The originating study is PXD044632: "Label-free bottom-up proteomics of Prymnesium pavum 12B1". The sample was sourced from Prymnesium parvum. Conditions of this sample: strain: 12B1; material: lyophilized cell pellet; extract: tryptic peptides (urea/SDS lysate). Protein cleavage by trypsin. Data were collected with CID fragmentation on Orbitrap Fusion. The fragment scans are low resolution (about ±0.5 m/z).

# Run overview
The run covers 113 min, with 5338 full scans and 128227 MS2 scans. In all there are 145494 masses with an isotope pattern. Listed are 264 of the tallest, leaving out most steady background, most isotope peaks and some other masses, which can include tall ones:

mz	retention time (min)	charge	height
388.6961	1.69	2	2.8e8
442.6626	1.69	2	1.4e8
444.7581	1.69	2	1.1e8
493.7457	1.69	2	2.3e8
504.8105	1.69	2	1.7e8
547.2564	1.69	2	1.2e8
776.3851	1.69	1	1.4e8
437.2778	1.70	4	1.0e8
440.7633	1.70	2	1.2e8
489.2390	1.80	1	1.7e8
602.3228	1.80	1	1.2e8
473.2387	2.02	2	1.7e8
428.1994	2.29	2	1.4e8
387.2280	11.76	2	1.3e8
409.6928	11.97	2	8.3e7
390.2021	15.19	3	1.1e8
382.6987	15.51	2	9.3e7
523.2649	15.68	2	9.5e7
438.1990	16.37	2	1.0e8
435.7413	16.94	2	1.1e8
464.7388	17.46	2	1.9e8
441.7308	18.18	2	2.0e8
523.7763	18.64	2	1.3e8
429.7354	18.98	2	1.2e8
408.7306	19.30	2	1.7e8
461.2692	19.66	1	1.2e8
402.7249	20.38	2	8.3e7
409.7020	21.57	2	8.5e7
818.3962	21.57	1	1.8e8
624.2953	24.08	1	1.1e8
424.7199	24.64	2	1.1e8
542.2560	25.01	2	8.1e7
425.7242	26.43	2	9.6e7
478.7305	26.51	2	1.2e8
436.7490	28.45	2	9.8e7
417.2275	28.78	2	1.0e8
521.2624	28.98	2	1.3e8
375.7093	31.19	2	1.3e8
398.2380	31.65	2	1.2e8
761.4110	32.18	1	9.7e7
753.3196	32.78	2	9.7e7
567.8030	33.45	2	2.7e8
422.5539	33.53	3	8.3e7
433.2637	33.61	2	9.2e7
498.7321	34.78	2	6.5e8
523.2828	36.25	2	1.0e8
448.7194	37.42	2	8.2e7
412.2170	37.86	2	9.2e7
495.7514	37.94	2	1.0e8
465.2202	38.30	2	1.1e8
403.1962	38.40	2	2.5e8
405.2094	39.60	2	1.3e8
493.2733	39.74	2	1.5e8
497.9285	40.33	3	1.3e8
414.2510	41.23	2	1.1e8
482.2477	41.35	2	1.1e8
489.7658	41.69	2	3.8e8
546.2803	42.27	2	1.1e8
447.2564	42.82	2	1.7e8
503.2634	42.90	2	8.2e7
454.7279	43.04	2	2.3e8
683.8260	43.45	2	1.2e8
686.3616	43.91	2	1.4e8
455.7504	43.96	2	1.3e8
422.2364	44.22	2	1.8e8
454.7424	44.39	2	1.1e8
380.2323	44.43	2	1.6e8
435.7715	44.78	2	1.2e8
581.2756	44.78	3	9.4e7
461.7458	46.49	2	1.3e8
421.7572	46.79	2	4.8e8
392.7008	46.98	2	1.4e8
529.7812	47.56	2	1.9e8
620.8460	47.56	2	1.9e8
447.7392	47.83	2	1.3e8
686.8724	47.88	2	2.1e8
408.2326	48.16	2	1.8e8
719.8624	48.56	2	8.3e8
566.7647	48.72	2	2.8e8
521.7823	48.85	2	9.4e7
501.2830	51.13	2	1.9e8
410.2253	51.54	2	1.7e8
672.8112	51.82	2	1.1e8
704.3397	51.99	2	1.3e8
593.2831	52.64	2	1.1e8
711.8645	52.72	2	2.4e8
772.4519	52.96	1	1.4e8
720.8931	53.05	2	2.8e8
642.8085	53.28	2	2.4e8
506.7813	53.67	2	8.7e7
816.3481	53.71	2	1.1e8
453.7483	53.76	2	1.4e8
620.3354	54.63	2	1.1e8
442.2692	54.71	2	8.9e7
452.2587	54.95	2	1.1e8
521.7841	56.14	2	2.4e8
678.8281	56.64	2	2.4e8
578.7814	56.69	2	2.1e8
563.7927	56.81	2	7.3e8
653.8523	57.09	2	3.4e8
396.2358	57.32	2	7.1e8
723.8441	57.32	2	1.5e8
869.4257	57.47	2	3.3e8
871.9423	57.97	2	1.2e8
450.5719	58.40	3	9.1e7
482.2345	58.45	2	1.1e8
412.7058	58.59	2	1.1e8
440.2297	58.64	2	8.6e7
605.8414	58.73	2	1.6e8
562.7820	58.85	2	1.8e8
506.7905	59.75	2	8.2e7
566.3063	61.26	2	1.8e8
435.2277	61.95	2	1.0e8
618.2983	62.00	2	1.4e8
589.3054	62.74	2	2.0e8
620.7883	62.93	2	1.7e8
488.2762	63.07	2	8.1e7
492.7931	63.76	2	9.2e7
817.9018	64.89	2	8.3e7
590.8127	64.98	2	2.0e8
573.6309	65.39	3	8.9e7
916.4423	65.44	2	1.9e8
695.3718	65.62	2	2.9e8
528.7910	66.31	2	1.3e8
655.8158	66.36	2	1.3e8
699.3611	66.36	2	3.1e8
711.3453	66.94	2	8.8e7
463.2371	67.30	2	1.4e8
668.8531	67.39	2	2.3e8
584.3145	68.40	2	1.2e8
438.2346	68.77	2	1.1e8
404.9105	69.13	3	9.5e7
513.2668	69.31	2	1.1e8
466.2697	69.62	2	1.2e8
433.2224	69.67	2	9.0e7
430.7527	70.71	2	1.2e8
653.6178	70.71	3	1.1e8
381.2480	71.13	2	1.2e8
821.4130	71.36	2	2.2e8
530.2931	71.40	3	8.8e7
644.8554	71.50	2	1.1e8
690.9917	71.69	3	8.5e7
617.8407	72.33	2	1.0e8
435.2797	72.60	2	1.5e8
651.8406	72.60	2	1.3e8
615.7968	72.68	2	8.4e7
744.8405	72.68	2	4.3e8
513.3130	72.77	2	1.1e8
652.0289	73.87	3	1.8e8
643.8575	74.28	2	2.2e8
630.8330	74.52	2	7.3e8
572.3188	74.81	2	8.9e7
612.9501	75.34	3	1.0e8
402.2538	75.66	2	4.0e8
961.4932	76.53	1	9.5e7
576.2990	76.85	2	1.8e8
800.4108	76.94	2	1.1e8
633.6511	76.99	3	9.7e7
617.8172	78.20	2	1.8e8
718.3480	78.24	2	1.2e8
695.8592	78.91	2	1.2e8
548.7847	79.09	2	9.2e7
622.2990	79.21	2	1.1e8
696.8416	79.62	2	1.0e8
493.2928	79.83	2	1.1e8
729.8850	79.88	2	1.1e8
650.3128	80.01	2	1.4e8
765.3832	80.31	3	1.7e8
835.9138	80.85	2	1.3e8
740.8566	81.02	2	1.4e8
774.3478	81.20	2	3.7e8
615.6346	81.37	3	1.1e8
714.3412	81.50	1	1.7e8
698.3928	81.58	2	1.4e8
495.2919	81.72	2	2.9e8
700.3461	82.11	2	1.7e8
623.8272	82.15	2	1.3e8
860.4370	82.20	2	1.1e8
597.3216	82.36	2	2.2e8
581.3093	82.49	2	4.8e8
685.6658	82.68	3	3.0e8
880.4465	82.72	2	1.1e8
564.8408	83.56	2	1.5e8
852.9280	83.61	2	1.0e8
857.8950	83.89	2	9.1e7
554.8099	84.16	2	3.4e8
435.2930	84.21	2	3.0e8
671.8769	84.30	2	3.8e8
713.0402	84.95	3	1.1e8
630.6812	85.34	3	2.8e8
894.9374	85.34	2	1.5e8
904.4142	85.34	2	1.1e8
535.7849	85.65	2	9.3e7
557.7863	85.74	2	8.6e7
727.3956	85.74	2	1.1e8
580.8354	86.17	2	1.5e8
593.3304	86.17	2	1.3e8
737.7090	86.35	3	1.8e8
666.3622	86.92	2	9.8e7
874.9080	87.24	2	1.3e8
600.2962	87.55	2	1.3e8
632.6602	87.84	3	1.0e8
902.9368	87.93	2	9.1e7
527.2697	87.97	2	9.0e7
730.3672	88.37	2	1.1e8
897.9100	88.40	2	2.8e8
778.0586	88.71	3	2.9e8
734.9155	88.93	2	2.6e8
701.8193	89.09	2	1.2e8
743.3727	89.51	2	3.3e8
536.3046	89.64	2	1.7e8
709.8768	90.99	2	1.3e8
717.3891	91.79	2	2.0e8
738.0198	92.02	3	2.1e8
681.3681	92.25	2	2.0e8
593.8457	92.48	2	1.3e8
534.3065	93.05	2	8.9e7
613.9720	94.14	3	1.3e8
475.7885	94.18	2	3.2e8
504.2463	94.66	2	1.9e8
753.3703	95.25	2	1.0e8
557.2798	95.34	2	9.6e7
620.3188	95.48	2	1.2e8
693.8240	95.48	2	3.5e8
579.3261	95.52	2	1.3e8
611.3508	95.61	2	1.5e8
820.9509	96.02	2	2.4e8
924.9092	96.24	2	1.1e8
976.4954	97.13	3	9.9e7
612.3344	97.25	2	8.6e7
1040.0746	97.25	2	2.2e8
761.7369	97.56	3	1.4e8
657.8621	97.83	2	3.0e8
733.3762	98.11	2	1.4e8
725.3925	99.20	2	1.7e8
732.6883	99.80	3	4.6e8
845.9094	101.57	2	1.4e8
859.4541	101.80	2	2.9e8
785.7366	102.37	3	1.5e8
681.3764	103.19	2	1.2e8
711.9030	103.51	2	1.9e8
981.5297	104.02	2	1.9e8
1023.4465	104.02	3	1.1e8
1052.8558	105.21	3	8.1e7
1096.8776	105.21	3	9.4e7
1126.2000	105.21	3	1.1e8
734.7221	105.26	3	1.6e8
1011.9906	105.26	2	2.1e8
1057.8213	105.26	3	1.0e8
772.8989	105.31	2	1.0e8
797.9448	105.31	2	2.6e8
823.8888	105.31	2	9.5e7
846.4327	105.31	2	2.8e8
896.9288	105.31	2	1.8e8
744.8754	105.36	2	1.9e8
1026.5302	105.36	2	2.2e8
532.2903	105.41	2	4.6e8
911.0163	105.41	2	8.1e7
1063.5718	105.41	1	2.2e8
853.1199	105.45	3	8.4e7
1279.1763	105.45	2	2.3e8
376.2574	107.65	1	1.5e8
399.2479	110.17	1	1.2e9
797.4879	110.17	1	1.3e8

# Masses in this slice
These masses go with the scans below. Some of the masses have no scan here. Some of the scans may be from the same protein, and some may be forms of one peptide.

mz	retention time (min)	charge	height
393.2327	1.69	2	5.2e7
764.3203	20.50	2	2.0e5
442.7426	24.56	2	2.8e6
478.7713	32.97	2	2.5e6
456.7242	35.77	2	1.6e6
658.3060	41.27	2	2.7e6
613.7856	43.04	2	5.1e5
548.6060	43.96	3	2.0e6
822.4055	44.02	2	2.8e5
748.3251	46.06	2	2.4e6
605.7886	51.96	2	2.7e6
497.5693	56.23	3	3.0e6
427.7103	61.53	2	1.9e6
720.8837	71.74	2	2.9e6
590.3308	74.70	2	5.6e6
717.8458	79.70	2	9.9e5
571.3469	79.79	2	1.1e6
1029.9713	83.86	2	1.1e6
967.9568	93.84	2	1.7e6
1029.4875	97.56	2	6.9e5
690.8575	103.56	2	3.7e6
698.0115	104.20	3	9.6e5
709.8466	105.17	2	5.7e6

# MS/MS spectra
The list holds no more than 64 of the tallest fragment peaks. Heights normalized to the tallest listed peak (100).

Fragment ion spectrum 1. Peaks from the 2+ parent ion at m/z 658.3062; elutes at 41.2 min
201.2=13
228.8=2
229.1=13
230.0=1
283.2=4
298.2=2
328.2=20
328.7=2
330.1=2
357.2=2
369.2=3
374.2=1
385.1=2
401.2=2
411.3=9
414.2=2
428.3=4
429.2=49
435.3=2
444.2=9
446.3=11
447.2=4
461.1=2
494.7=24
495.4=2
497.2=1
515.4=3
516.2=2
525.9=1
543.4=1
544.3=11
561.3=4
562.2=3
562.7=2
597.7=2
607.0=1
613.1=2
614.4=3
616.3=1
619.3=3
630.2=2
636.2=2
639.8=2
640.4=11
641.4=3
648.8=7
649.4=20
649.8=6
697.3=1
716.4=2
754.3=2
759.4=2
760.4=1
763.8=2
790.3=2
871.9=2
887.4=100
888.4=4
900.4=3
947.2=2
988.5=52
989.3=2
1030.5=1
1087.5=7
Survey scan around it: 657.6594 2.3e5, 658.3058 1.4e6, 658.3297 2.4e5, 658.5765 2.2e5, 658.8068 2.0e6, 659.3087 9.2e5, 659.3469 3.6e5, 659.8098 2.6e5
Assignment: DLVTPGNGEEER (very high, 99%)
Fragment ions:
201.2	a2
229.1	b2
328.2	b3
401.2	a4
411.3	b4-H2O
429.2	b4
444.2	y8^2
494.7	y9^2
544.3	y10^2 or y4-H2O
619.3	y5
649.4	precursor-H2O^2
790.3	y7
887.4	y8
888.4	y8+i
988.5	y9
989.3	y9+i
1087.5	y10

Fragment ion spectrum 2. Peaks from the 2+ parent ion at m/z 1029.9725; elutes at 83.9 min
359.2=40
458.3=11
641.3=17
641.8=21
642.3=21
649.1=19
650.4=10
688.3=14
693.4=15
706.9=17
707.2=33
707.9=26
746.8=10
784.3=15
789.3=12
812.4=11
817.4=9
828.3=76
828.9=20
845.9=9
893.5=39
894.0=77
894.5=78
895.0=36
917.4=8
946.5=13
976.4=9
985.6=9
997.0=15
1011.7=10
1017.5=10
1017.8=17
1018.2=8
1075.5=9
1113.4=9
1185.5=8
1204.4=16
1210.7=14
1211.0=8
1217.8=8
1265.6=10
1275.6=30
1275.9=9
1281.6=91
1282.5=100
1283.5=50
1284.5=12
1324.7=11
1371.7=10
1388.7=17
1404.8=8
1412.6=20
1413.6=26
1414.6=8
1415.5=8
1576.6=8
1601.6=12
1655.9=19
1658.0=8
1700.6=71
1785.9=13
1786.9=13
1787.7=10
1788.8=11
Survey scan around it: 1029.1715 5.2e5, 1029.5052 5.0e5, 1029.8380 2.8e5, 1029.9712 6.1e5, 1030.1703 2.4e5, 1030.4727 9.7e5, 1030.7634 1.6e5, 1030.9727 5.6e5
Assignment: AGEGLDQIAEEEETEVPSR (very high, 99%)
Fragment ions:
359.2	y3
458.3	y4
688.3	y6
784.3	b8
817.4	y7
946.5	y8
985.6	y18-H2O^2
1075.5	y9
1113.4	b11
1204.4	y10
1275.6	y11
1371.7	b13
1388.7	y12
1601.6	b15
1700.6	b16

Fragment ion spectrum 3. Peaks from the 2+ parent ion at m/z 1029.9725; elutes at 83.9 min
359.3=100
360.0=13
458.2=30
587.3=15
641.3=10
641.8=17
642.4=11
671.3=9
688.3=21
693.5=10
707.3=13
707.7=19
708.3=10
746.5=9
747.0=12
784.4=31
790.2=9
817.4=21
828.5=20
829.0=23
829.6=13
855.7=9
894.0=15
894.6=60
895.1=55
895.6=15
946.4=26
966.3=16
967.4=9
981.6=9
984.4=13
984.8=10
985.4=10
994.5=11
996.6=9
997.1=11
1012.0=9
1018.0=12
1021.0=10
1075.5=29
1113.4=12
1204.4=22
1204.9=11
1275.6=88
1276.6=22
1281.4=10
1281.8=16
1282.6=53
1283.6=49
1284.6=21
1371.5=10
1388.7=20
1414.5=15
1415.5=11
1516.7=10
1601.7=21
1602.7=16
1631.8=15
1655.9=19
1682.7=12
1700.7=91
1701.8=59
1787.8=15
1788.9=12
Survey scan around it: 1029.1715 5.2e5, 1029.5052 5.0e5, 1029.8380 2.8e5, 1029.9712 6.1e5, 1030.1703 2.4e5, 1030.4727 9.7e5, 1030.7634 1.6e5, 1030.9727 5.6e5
Same precursor as scan 2 and at about the same time. Recurring here: scan 2's y4, y6, y7, y8, y9, y10, y11 and y12.
Assignment: AGEGLDQIAEEEETEVPSR (very high, 99%)
Fragment ions:
359.3	y3
458.2	y4
587.3	y5
671.3	b7
688.3	y6
784.4	b8
817.4	y7
946.4	y8
984.4	b10
994.5	y18^2
1021.0	precursor-H2O^2
1075.5	y9
1113.4	b11
1204.4	y10
1275.6	y11
1276.6	y11+i
1371.5	b13
1388.7	y12
1516.7	y13
1601.7	b15
1602.7	b15+i
1631.8	y14
1682.7	b16-H2O
1700.7	b16
1701.8	b16+i

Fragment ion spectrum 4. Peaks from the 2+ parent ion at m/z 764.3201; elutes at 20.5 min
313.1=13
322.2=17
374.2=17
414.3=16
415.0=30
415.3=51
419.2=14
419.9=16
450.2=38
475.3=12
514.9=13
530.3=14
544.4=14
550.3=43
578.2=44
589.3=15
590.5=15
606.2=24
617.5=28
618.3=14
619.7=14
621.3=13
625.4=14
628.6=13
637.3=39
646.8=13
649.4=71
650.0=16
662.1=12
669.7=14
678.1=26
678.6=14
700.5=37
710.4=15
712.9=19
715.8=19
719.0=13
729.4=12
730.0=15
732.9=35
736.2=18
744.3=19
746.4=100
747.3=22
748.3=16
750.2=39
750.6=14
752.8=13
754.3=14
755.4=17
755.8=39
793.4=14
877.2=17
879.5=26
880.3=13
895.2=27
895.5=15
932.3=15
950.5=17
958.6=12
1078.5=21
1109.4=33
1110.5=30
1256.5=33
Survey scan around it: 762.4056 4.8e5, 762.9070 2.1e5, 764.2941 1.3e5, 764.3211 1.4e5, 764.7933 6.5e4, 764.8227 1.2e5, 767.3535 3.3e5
Assignment: TAVM[+15.9949]DDETAQQM[+15.9949]R (very high, 99%)
Fragment ions:
322.2	y2
419.2	b4
450.2	y3
578.2	y4
649.4	y5 or b6
678.6	y11^2
750.2	y6
755.8	precursor-H2O^2
879.5	y7 or b8
932.3	b9-H2O
950.5	b9
1078.5	b10
1109.4	y9
1256.5	y10

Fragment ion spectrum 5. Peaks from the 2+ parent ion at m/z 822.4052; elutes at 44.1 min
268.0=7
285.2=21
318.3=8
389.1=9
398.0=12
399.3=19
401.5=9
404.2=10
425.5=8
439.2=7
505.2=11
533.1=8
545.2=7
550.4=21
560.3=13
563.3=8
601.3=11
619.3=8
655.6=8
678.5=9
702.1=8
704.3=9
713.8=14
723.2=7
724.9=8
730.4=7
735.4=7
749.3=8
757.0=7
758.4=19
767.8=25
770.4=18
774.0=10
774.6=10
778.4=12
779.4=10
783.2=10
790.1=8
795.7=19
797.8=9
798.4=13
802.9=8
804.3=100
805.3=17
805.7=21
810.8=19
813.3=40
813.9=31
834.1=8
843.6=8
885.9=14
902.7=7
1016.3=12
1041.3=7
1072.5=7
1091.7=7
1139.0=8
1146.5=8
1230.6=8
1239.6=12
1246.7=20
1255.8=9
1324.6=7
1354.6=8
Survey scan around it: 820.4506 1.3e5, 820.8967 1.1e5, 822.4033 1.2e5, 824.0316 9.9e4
Assignment: FHITENQNSAINGAK (very high, 99%)
Fragment ions:
285.2	b2
389.1	y4
398.0	b3
713.8	b13^2
813.3	precursor-H2O^2
902.7	y9
1016.3	y10
1246.7	y12
1255.8	b11

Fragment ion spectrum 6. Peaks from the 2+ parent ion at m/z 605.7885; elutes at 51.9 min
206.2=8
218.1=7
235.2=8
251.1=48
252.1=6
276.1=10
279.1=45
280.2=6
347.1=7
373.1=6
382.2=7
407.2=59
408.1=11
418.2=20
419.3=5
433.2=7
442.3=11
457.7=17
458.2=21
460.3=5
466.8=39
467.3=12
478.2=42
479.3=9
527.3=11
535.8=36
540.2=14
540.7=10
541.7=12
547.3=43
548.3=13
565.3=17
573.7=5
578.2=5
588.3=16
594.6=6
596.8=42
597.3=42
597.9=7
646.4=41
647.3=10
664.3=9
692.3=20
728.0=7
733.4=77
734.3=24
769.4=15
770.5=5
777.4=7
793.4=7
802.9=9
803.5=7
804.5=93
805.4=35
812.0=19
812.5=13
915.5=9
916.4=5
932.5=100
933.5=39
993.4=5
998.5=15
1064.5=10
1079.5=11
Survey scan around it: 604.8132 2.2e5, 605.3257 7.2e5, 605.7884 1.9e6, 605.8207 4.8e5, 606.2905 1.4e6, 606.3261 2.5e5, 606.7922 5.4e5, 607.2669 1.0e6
Assignment: MFQASVEEAAK (very high, 99%)
Fragment ions:
218.1	y2
251.1	a2
279.1	b2
407.2	b3
408.1	b3+i
418.2	y4
419.3	y4+i
457.7	y9-H2O^2
460.3	b4-H2O
466.8	y9^2
478.2	b4
479.3	b4+i
540.2	y10^2
547.3	y5
565.3	b5
596.8	precursor-H2O^2
646.4	y6
664.3	b6
733.4	y7
734.3	y7+i
793.4	b7
804.5	y8
805.4	y8+i
915.5	y9-NH3
916.4	y9-NH3+i
932.5	y9
933.5	y9+i
993.4	b9
1064.5	b10
1079.5	y10

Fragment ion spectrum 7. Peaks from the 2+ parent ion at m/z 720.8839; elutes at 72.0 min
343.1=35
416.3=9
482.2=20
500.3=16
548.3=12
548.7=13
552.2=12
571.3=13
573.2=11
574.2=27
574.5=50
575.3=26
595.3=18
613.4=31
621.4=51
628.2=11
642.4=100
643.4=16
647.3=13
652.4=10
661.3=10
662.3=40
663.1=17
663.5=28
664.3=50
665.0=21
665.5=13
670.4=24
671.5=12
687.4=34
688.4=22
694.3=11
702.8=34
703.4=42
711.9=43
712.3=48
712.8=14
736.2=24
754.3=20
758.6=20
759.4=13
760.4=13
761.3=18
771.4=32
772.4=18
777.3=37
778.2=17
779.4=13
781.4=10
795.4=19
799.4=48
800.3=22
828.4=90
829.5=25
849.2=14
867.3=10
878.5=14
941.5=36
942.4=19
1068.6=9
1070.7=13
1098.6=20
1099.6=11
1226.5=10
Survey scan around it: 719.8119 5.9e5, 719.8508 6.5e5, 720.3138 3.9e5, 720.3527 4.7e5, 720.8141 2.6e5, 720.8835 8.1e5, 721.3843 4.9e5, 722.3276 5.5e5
Assignment: SVLAEIGEPTTPAR (very high, 99%)
Fragment ions:
343.1	y3
482.2	b5-H2O
500.3	b5
571.3	y11^2
613.4	b6
642.4	y6
643.4	y6+i
652.4	b7-H2O
670.4	b7
671.5	b7+i
711.9	precursor-H2O^2
771.4	y7
772.4	y7+i
781.4	b8-H2O
799.4	b8
800.3	b8+i
828.4	y8
829.5	y8+i
878.5	b9-H2O
941.5	y9
942.4	y9+i
1098.6	b11
1099.6	b11+i

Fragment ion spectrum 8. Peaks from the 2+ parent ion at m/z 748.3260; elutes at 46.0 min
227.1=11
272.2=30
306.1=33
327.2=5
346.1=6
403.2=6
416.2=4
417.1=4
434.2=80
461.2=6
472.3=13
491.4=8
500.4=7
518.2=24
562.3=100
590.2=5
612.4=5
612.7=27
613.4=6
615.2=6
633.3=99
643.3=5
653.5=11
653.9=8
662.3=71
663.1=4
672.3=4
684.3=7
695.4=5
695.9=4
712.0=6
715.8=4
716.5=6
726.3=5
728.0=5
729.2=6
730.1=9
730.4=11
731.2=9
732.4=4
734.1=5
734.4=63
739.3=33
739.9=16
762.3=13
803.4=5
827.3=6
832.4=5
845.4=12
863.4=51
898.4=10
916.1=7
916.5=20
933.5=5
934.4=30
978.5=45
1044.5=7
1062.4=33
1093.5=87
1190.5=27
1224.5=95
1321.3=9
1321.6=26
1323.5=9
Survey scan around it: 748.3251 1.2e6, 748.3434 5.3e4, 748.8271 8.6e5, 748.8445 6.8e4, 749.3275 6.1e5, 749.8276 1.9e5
Assignment: TAVMDDETAQQMR (very high, 99%)
Fragment ions:
272.2	b3
306.1	y2
403.2	b4
416.2	y3-H2O
434.2	y3
500.4	b5-H2O
518.2	b5
562.3	y4
612.7	y10^2
633.3	y5 or b6
653.5	y11-H2O^2
662.3	y11^2
716.5	y6-H2O
734.4	y6
739.3	precursor-H2O^2
762.3	b7
845.4	b8-H2O or y7-H2O
863.4	y7 or b8
916.5	b9-H2O
934.4	b9
978.5	y8
1044.5	b10-H2O
1062.4	b10
1093.5	y9
1190.5	b11
1224.5	y10
1321.6	b12
1323.5	y11

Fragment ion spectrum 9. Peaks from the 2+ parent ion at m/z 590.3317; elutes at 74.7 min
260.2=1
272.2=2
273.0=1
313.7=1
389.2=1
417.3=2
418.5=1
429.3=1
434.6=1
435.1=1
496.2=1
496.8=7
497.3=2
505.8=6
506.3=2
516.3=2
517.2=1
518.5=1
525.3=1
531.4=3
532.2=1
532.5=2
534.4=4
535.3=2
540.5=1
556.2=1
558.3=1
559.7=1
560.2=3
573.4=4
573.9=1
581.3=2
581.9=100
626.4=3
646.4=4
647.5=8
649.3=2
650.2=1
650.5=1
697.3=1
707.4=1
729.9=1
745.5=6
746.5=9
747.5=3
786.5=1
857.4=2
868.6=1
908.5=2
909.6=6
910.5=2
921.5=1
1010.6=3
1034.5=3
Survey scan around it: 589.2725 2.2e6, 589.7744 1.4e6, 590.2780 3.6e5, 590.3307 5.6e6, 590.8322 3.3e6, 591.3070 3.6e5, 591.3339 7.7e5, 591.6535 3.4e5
Assignment: LGTYVDGTLLK (very high, 99%)
Fragment ions:
272.2	b3
417.3	b4-H2O
506.3	a5
516.3	b5-H2O
531.4	y5
532.2	y5+i
534.4	b5
646.4	y6
745.5	y7
908.5	y8

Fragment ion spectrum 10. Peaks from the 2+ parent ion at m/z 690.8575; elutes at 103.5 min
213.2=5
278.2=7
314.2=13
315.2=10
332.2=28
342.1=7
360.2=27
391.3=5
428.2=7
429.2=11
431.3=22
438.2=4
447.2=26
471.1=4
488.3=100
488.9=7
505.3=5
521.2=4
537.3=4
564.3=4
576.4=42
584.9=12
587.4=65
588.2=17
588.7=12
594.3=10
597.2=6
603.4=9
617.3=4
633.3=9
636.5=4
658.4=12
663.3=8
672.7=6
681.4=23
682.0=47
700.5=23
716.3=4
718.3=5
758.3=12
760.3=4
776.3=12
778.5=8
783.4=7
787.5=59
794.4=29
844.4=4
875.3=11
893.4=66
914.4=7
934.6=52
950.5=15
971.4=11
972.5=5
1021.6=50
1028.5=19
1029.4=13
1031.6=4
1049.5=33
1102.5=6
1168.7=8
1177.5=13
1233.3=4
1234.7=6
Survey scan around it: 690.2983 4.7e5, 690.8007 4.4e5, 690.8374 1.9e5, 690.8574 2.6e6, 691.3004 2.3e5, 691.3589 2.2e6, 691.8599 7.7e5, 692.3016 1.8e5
Assignment: DPFSFSLVGVQGK (very high, 99%)
Fragment ions:
213.2	b2
314.2	y3-H2O
332.2	y3 or a3
342.1	b3-H2O
360.2	b3
429.2	b4-H2O
431.3	y4
447.2	b4
488.3	y5
584.9	y11^2
587.4	y6
588.2	y6+i
594.3	b5
633.3	y12^2
663.3	b6-H2O
681.4	b6
682.0	precursor-H2O^2
700.5	y7
776.3	b7-H2O
787.5	y8
794.4	b7
875.3	b8-H2O
893.4	b8
934.6	y9
950.5	b9
1021.6	y10
1031.6	b10-H2O
1049.5	b10
1168.7	y11
1177.5	b11
1234.7	b12

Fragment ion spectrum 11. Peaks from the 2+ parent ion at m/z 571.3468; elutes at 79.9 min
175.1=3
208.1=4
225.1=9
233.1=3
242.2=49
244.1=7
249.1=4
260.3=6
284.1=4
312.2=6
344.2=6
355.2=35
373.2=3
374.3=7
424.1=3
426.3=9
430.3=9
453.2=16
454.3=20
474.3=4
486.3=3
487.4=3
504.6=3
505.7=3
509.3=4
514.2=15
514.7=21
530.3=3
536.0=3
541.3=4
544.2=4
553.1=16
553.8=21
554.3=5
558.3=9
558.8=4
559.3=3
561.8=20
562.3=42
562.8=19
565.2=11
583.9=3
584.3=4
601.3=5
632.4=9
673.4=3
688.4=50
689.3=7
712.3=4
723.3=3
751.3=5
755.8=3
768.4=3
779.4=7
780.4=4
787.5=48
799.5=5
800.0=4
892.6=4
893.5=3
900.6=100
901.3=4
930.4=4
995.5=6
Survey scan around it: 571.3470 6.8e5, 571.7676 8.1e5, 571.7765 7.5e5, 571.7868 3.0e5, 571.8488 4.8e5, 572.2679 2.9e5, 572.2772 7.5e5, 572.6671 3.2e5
Assignment: LQLVSNINLK (very high, 99%)
Fragment ions:
225.1	b2-NH3
242.2	b2
260.3	y2
355.2	b3
374.3	y3
426.3	a4
454.3	b4
487.4	y4
514.7	y9^2
541.3	b5
562.3	precursor-H2O^2
601.3	y5
688.4	y6
689.3	y6+i
768.4	b7
787.5	y7
900.6	y8
995.5	b9

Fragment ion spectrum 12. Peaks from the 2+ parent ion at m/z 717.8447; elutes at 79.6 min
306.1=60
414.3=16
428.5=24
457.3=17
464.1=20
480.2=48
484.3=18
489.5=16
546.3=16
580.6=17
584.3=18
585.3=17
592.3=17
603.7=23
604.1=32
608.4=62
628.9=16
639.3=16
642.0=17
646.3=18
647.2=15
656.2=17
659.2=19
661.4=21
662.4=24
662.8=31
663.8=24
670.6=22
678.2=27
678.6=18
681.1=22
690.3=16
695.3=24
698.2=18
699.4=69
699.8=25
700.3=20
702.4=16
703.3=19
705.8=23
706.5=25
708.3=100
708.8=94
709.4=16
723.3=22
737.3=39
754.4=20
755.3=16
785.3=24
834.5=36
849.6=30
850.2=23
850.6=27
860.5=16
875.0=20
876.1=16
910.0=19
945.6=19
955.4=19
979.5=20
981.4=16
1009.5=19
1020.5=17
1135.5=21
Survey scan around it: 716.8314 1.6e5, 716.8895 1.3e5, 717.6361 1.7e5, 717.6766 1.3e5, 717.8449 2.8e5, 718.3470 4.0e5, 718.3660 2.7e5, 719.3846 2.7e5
Assignment: IDLNELEQAM[+15.9949]SR (very high, 99%)
Fragment ions:
480.2	y4
604.1	y10^2
608.4	y5
661.4	y11^2
698.2	b6
708.8	precursor-H2O^2
737.3	y6
955.4	b8
979.5	y8
1009.5	b9-NH3

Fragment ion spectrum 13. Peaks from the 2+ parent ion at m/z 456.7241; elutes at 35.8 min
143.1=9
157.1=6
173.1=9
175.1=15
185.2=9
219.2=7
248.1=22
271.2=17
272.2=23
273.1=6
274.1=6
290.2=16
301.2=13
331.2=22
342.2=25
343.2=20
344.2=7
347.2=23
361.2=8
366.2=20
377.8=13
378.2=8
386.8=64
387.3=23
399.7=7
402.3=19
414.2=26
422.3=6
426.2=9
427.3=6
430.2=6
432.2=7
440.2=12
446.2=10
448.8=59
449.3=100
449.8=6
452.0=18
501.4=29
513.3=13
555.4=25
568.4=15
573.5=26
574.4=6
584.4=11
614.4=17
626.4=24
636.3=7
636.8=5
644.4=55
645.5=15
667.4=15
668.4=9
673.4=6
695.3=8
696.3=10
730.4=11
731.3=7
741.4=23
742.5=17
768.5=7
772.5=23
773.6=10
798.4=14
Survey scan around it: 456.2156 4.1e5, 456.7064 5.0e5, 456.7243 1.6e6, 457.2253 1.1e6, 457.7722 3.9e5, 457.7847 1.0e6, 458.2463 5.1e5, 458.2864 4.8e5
Assignment: no peptide assigned

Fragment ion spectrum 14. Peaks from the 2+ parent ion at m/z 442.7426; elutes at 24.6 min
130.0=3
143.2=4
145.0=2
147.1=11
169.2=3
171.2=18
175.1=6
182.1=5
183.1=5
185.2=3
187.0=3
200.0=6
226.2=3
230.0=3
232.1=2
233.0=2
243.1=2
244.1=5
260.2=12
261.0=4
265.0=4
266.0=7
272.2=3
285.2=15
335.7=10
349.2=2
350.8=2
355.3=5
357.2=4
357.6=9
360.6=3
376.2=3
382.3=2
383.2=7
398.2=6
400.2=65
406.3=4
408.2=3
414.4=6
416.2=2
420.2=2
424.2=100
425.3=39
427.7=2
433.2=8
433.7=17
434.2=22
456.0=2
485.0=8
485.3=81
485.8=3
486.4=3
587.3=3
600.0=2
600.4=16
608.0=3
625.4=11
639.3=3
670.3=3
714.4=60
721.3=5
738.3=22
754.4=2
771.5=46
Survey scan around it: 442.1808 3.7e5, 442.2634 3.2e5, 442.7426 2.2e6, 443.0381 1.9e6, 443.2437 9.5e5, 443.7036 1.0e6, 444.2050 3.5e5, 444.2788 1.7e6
Assignment: LGNDPQLK (very high, 99%)
Fragment ions:
130.0	y1-NH3
143.2	a2
147.1	y1
171.2	b2
260.2	y2
285.2	b3
357.6	y6^2
383.2	b4-NH3
400.2	b4
433.7	precursor-H2O^2
485.3	y4
600.4	y5
625.4	b6
714.4	y6
721.3	b7-NH3
738.3	b7
754.4	y7-NH3
771.5	y7

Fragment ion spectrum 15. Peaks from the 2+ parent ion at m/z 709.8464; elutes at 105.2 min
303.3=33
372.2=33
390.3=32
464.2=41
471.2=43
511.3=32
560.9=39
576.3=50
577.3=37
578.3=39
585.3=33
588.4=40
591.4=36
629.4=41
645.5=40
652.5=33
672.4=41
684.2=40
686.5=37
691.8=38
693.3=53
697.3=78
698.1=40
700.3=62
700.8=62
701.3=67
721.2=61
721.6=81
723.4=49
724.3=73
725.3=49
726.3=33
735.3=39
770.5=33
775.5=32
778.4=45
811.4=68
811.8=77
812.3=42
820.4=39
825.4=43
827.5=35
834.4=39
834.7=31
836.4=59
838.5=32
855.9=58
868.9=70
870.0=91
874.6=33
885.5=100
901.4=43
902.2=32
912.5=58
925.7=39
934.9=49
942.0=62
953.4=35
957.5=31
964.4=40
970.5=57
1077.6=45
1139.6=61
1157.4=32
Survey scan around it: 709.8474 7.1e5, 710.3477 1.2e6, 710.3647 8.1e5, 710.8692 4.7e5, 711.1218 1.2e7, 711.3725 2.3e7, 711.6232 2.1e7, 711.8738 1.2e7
Assignment: IDLNELEQAMSR (high, 90%)
Fragment ions:
464.2	y4
585.3	b5
701.3	precursor-H2O^2
721.6	y6
827.5	b7
834.4	y7
1077.6	y9

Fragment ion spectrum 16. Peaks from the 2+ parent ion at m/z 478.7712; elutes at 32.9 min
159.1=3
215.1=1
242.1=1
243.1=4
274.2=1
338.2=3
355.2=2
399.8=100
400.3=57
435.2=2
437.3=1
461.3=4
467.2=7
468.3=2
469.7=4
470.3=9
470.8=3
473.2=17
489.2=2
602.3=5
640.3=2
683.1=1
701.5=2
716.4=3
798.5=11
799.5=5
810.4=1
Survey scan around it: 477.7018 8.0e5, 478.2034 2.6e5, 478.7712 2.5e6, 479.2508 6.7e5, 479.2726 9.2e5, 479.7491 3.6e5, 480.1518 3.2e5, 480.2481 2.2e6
Assignment: SAPVIEGGVK (very high, 99%)
Fragment ions:
159.1	b2
338.2	b4-NH3
355.2	b4
399.8	y8^2
469.7	precursor-H2O^2
602.3	y6
798.5	y8
799.5	y8+i

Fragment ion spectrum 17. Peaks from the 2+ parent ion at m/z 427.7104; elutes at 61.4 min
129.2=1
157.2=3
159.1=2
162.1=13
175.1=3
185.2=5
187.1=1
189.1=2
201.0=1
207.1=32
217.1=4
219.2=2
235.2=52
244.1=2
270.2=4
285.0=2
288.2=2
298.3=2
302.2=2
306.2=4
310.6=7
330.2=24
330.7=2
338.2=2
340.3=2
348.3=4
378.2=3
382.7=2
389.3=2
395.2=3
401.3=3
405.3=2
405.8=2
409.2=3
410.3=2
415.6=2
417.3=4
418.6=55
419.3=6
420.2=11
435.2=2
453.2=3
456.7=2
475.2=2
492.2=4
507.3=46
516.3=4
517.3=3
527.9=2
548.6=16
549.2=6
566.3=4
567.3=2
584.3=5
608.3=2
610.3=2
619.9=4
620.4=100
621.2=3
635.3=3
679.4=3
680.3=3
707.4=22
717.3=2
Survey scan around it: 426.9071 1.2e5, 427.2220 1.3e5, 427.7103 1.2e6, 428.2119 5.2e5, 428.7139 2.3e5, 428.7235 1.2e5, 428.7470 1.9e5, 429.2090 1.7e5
Assignment: FSLSNMR (very high, 99%)
Fragment ions:
157.2	y1-H2O
175.1	y1
207.1	a2
217.1	b2-H2O
235.2	b2
288.2	y2-H2O
306.2	y2
330.2	b3-H2O
348.3	b3
417.3	b4-H2O
418.6	precursor-H2O^2
420.2	y3
435.2	b4
507.3	y4
549.2	b5
620.4	y5
621.2	y5+i
707.4	y6

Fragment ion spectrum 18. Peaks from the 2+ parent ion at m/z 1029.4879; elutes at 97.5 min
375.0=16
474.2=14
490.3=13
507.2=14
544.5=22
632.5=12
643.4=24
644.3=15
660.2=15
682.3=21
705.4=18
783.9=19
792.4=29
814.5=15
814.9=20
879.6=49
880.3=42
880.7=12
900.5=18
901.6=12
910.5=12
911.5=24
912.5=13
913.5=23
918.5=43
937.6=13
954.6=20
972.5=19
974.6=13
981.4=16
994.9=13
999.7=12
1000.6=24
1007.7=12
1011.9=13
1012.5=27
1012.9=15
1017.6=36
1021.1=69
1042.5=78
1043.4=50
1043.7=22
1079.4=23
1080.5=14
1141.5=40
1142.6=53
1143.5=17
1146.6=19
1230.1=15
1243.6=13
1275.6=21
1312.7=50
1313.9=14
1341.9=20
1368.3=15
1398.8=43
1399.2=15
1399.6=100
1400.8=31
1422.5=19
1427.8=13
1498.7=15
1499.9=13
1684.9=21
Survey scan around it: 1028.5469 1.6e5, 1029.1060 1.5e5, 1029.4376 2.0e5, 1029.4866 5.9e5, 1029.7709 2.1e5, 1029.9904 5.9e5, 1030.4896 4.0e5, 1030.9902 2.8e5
Assignment: QFVDAVSGLVYSSTDNEAR (high, 90%)
Fragment ions:
375.0	y3 or b3
490.3	b4
544.5	b5-NH3
632.5	a6
643.4	b6-NH3
660.2	b6
705.4	y6
792.4	y7
879.6	y8
900.5	b9-NH3
901.6	b9-NH3+i
1042.5	y9
1043.4	y9+i
1141.5	y10
1398.8	y13

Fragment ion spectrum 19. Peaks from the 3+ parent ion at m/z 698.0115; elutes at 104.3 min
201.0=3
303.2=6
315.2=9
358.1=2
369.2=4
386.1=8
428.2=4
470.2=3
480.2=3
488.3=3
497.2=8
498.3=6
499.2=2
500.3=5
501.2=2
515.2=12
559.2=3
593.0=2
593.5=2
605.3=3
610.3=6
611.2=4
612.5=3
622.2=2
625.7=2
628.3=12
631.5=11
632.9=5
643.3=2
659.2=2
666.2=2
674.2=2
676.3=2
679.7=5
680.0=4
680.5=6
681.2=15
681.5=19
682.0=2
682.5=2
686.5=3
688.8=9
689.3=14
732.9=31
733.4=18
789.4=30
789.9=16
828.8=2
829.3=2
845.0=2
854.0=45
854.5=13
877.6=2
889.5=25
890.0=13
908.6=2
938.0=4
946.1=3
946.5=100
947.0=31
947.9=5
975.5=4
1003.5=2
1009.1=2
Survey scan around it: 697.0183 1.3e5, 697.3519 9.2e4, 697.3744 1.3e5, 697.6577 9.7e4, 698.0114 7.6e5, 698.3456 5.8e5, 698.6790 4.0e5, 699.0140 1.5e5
Assignment: SLNAEIAEFAAATEAAGGDKR (very high, 99%)
Fragment ions:
303.2	y2
315.2	b3
369.2	b4-NH3
386.1	b4
610.3	b6-H2O
628.3	b6
631.5	y19^3
632.9	y13^2
688.8	y14-NH3^2 or y14-H2O^2
732.9	y15^2
789.4	y16^2
854.0	y17^2
889.5	y18^2
946.5	y19^2

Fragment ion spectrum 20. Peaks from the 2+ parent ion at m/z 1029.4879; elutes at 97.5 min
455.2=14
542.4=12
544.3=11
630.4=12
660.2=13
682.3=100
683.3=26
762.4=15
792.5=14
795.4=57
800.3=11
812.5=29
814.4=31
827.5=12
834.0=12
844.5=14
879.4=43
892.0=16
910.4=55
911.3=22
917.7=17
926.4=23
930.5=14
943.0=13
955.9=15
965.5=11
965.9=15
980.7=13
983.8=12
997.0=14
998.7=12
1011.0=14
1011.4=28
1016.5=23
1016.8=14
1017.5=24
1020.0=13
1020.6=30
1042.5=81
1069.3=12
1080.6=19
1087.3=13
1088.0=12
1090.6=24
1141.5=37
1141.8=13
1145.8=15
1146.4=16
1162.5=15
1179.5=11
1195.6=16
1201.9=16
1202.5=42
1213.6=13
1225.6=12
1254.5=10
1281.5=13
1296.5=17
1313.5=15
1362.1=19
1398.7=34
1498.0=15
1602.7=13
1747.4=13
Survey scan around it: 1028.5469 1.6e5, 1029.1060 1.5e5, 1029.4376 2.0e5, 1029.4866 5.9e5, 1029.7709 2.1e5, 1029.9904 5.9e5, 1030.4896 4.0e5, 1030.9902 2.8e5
The same precursor as scan 18 and at about the same time. Recurring here: that scan's b6, y7, y8, y9, y10 and y13.
Assignment: QFVDAVSGLVYSSTDNEAR (very high, 99%)
Fragment ions:
544.3	b5-NH3
660.2	b6
792.5	y7
879.4	y8
892.0	y17^2
917.7	b9
965.5	y18^2
998.7	b10-H2O
1016.5	b10
1020.6	precursor-H2O^2
1042.5	y9
1141.5	y10
1162.5	b11-NH3
1179.5	b11
1254.5	y11
1398.7	y13
1498.0	y14

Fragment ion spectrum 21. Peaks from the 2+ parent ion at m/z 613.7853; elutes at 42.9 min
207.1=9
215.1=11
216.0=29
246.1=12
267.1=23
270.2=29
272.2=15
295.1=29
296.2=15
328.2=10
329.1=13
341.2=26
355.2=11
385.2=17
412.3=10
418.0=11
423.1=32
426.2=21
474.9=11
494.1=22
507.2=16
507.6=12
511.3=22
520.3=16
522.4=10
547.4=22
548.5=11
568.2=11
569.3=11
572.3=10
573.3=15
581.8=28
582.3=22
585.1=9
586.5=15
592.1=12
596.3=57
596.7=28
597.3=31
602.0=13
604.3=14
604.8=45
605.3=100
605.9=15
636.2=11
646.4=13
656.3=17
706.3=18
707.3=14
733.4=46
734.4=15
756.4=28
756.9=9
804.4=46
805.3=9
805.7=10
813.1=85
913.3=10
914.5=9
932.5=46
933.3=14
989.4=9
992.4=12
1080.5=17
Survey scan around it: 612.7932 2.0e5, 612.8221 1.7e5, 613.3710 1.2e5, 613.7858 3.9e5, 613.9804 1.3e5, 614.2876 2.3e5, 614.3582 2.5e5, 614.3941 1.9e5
Relative to scan 6, this peptide measures about 15.99 Da heavier. Recurring here: scan 6's y5, y6, y7, y8 and y9. Moved by the same mass: scan 6's b2 to 295.1, b3 to 423.1, b4 to 494.1, b10 to 1080.5.
Assignment: M[+15.9949]FQASVEEAAK (very high, 99%)
Fragment ions:
267.1	a2
272.2	y3-NH3
295.1	b2
423.1	b3
494.1	b4
547.4	y5
548.5	y5+i
605.3	precursor-H2O^2
646.4	y6
733.4	y7
734.4	y7+i
804.4	y8
805.3	y8+i
932.5	y9
933.3	y9+i
992.4	b9-NH3
1080.5	b10

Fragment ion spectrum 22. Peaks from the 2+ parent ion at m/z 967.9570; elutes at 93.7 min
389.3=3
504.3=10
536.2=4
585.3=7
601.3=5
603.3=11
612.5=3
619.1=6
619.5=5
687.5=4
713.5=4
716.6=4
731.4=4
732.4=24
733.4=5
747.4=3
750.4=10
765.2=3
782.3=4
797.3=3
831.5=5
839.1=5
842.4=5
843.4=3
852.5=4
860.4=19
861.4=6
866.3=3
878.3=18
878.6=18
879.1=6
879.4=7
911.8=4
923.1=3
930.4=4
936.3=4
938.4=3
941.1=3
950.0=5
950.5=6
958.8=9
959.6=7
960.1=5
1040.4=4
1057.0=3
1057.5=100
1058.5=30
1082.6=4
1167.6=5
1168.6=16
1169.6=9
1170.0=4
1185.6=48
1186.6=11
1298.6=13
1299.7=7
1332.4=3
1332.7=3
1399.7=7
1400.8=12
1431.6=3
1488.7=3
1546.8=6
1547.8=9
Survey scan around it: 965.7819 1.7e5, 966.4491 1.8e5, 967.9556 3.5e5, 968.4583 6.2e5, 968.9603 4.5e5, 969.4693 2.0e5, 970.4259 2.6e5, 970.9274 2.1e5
Assignment: MGAEFTIQPEDIVGGNEK (very high, 99%)
Fragment ions:
389.3	b4
504.3	y5
536.2	b5
585.3	y6-H2O
603.3	y6
732.4	b7-H2O
733.4	b7-H2O+i
750.4	b7
831.5	y8
860.4	b8-H2O
878.6	b8
958.8	precursor-H2O^2
1040.4	y10-NH3
1057.5	y10
1058.5	y10+i
1167.6	y11-H2O
1168.6	y11-NH3
1169.6	y11-NH3+i
1185.6	y11
1186.6	y11+i
1298.6	y12
1299.7	y12+i
1332.7	b12
1399.7	y13
1431.6	b13
1488.7	b14
1546.8	y14

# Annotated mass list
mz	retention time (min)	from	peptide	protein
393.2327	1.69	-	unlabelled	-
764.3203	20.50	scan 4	TAVM[+15.9949]DDETAQQM[+15.9949]R	Fimbrin (A0AB34JAL3)
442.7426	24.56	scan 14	LGNDPQLK	Fimbrin (A0AB34JAL3)
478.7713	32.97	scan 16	SAPVIEGGVK	Fimbrin (A0AB34JAL3)
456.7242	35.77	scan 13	unlabelled	-
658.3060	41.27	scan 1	DLVTPGNGEEER	Fimbrin (A0AB34JAL3)
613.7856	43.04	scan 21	M[+15.9949]FQASVEEAAK	Fimbrin (A0AB34JAL3)
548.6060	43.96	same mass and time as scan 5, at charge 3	FHITENQNSAINGAK	Fimbrin (A0AB34JAL3)
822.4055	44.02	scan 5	FHITENQNSAINGAK	Fimbrin (A0AB34JAL3)
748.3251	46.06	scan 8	TAVMDDETAQQMR	Fimbrin (A0AB34JAL3)
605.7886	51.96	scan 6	MFQASVEEAAK	Fimbrin (A0AB34JAL3)
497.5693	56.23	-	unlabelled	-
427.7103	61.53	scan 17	FSLSNMR	Fimbrin (A0AB34JAL3)
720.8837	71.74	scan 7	SVLAEIGEPTTPAR	Fimbrin (A0AB34JAL3)
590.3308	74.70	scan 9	LGTYVDGTLLK	Fimbrin (A0AB34JAL3)
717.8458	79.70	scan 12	IDLNELEQAM[+15.9949]SR	Fimbrin (A0AB34JAL3)
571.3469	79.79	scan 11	LQLVSNINLK	Fimbrin (A0AB34JAL3)
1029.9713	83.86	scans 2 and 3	AGEGLDQIAEEEETEVPSR	Fimbrin (A0AB34JAL3)
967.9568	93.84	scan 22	MGAEFTIQPEDIVGGNEK	Fimbrin (A0AB34JAL3)
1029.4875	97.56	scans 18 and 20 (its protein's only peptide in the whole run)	QFVDAVSGLVYSSTDNEAR	HMG box domain-containing protein (A0AB34JH28) (rests on one peptide)
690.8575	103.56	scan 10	DPFSFSLVGVQGK	Fimbrin (A0AB34JAL3)
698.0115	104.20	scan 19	SLNAEIAEFAAATEAAGGDKR	Fimbrin (A0AB34JAL3)
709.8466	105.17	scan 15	IDLNELEQAMSR	Fimbrin (A0AB34JAL3)

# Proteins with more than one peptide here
- Scans 1, 2, 3, 4, 5, 6, 7, 8, 9, 10, 11, 12, 14, 15, 16, 17, 19, 21 and 22: 15 peptides of Fimbrin (AB1Y20_003342, A0AB34JAL3). These scans cover residues 49-58, 66-79, 107-134, 176-186, 327-345, 370-380, 462-474, 488-499, 584-591, 639-653, 685-694, 788-805, 914-926 and 1016-1027 of its 1085 residues.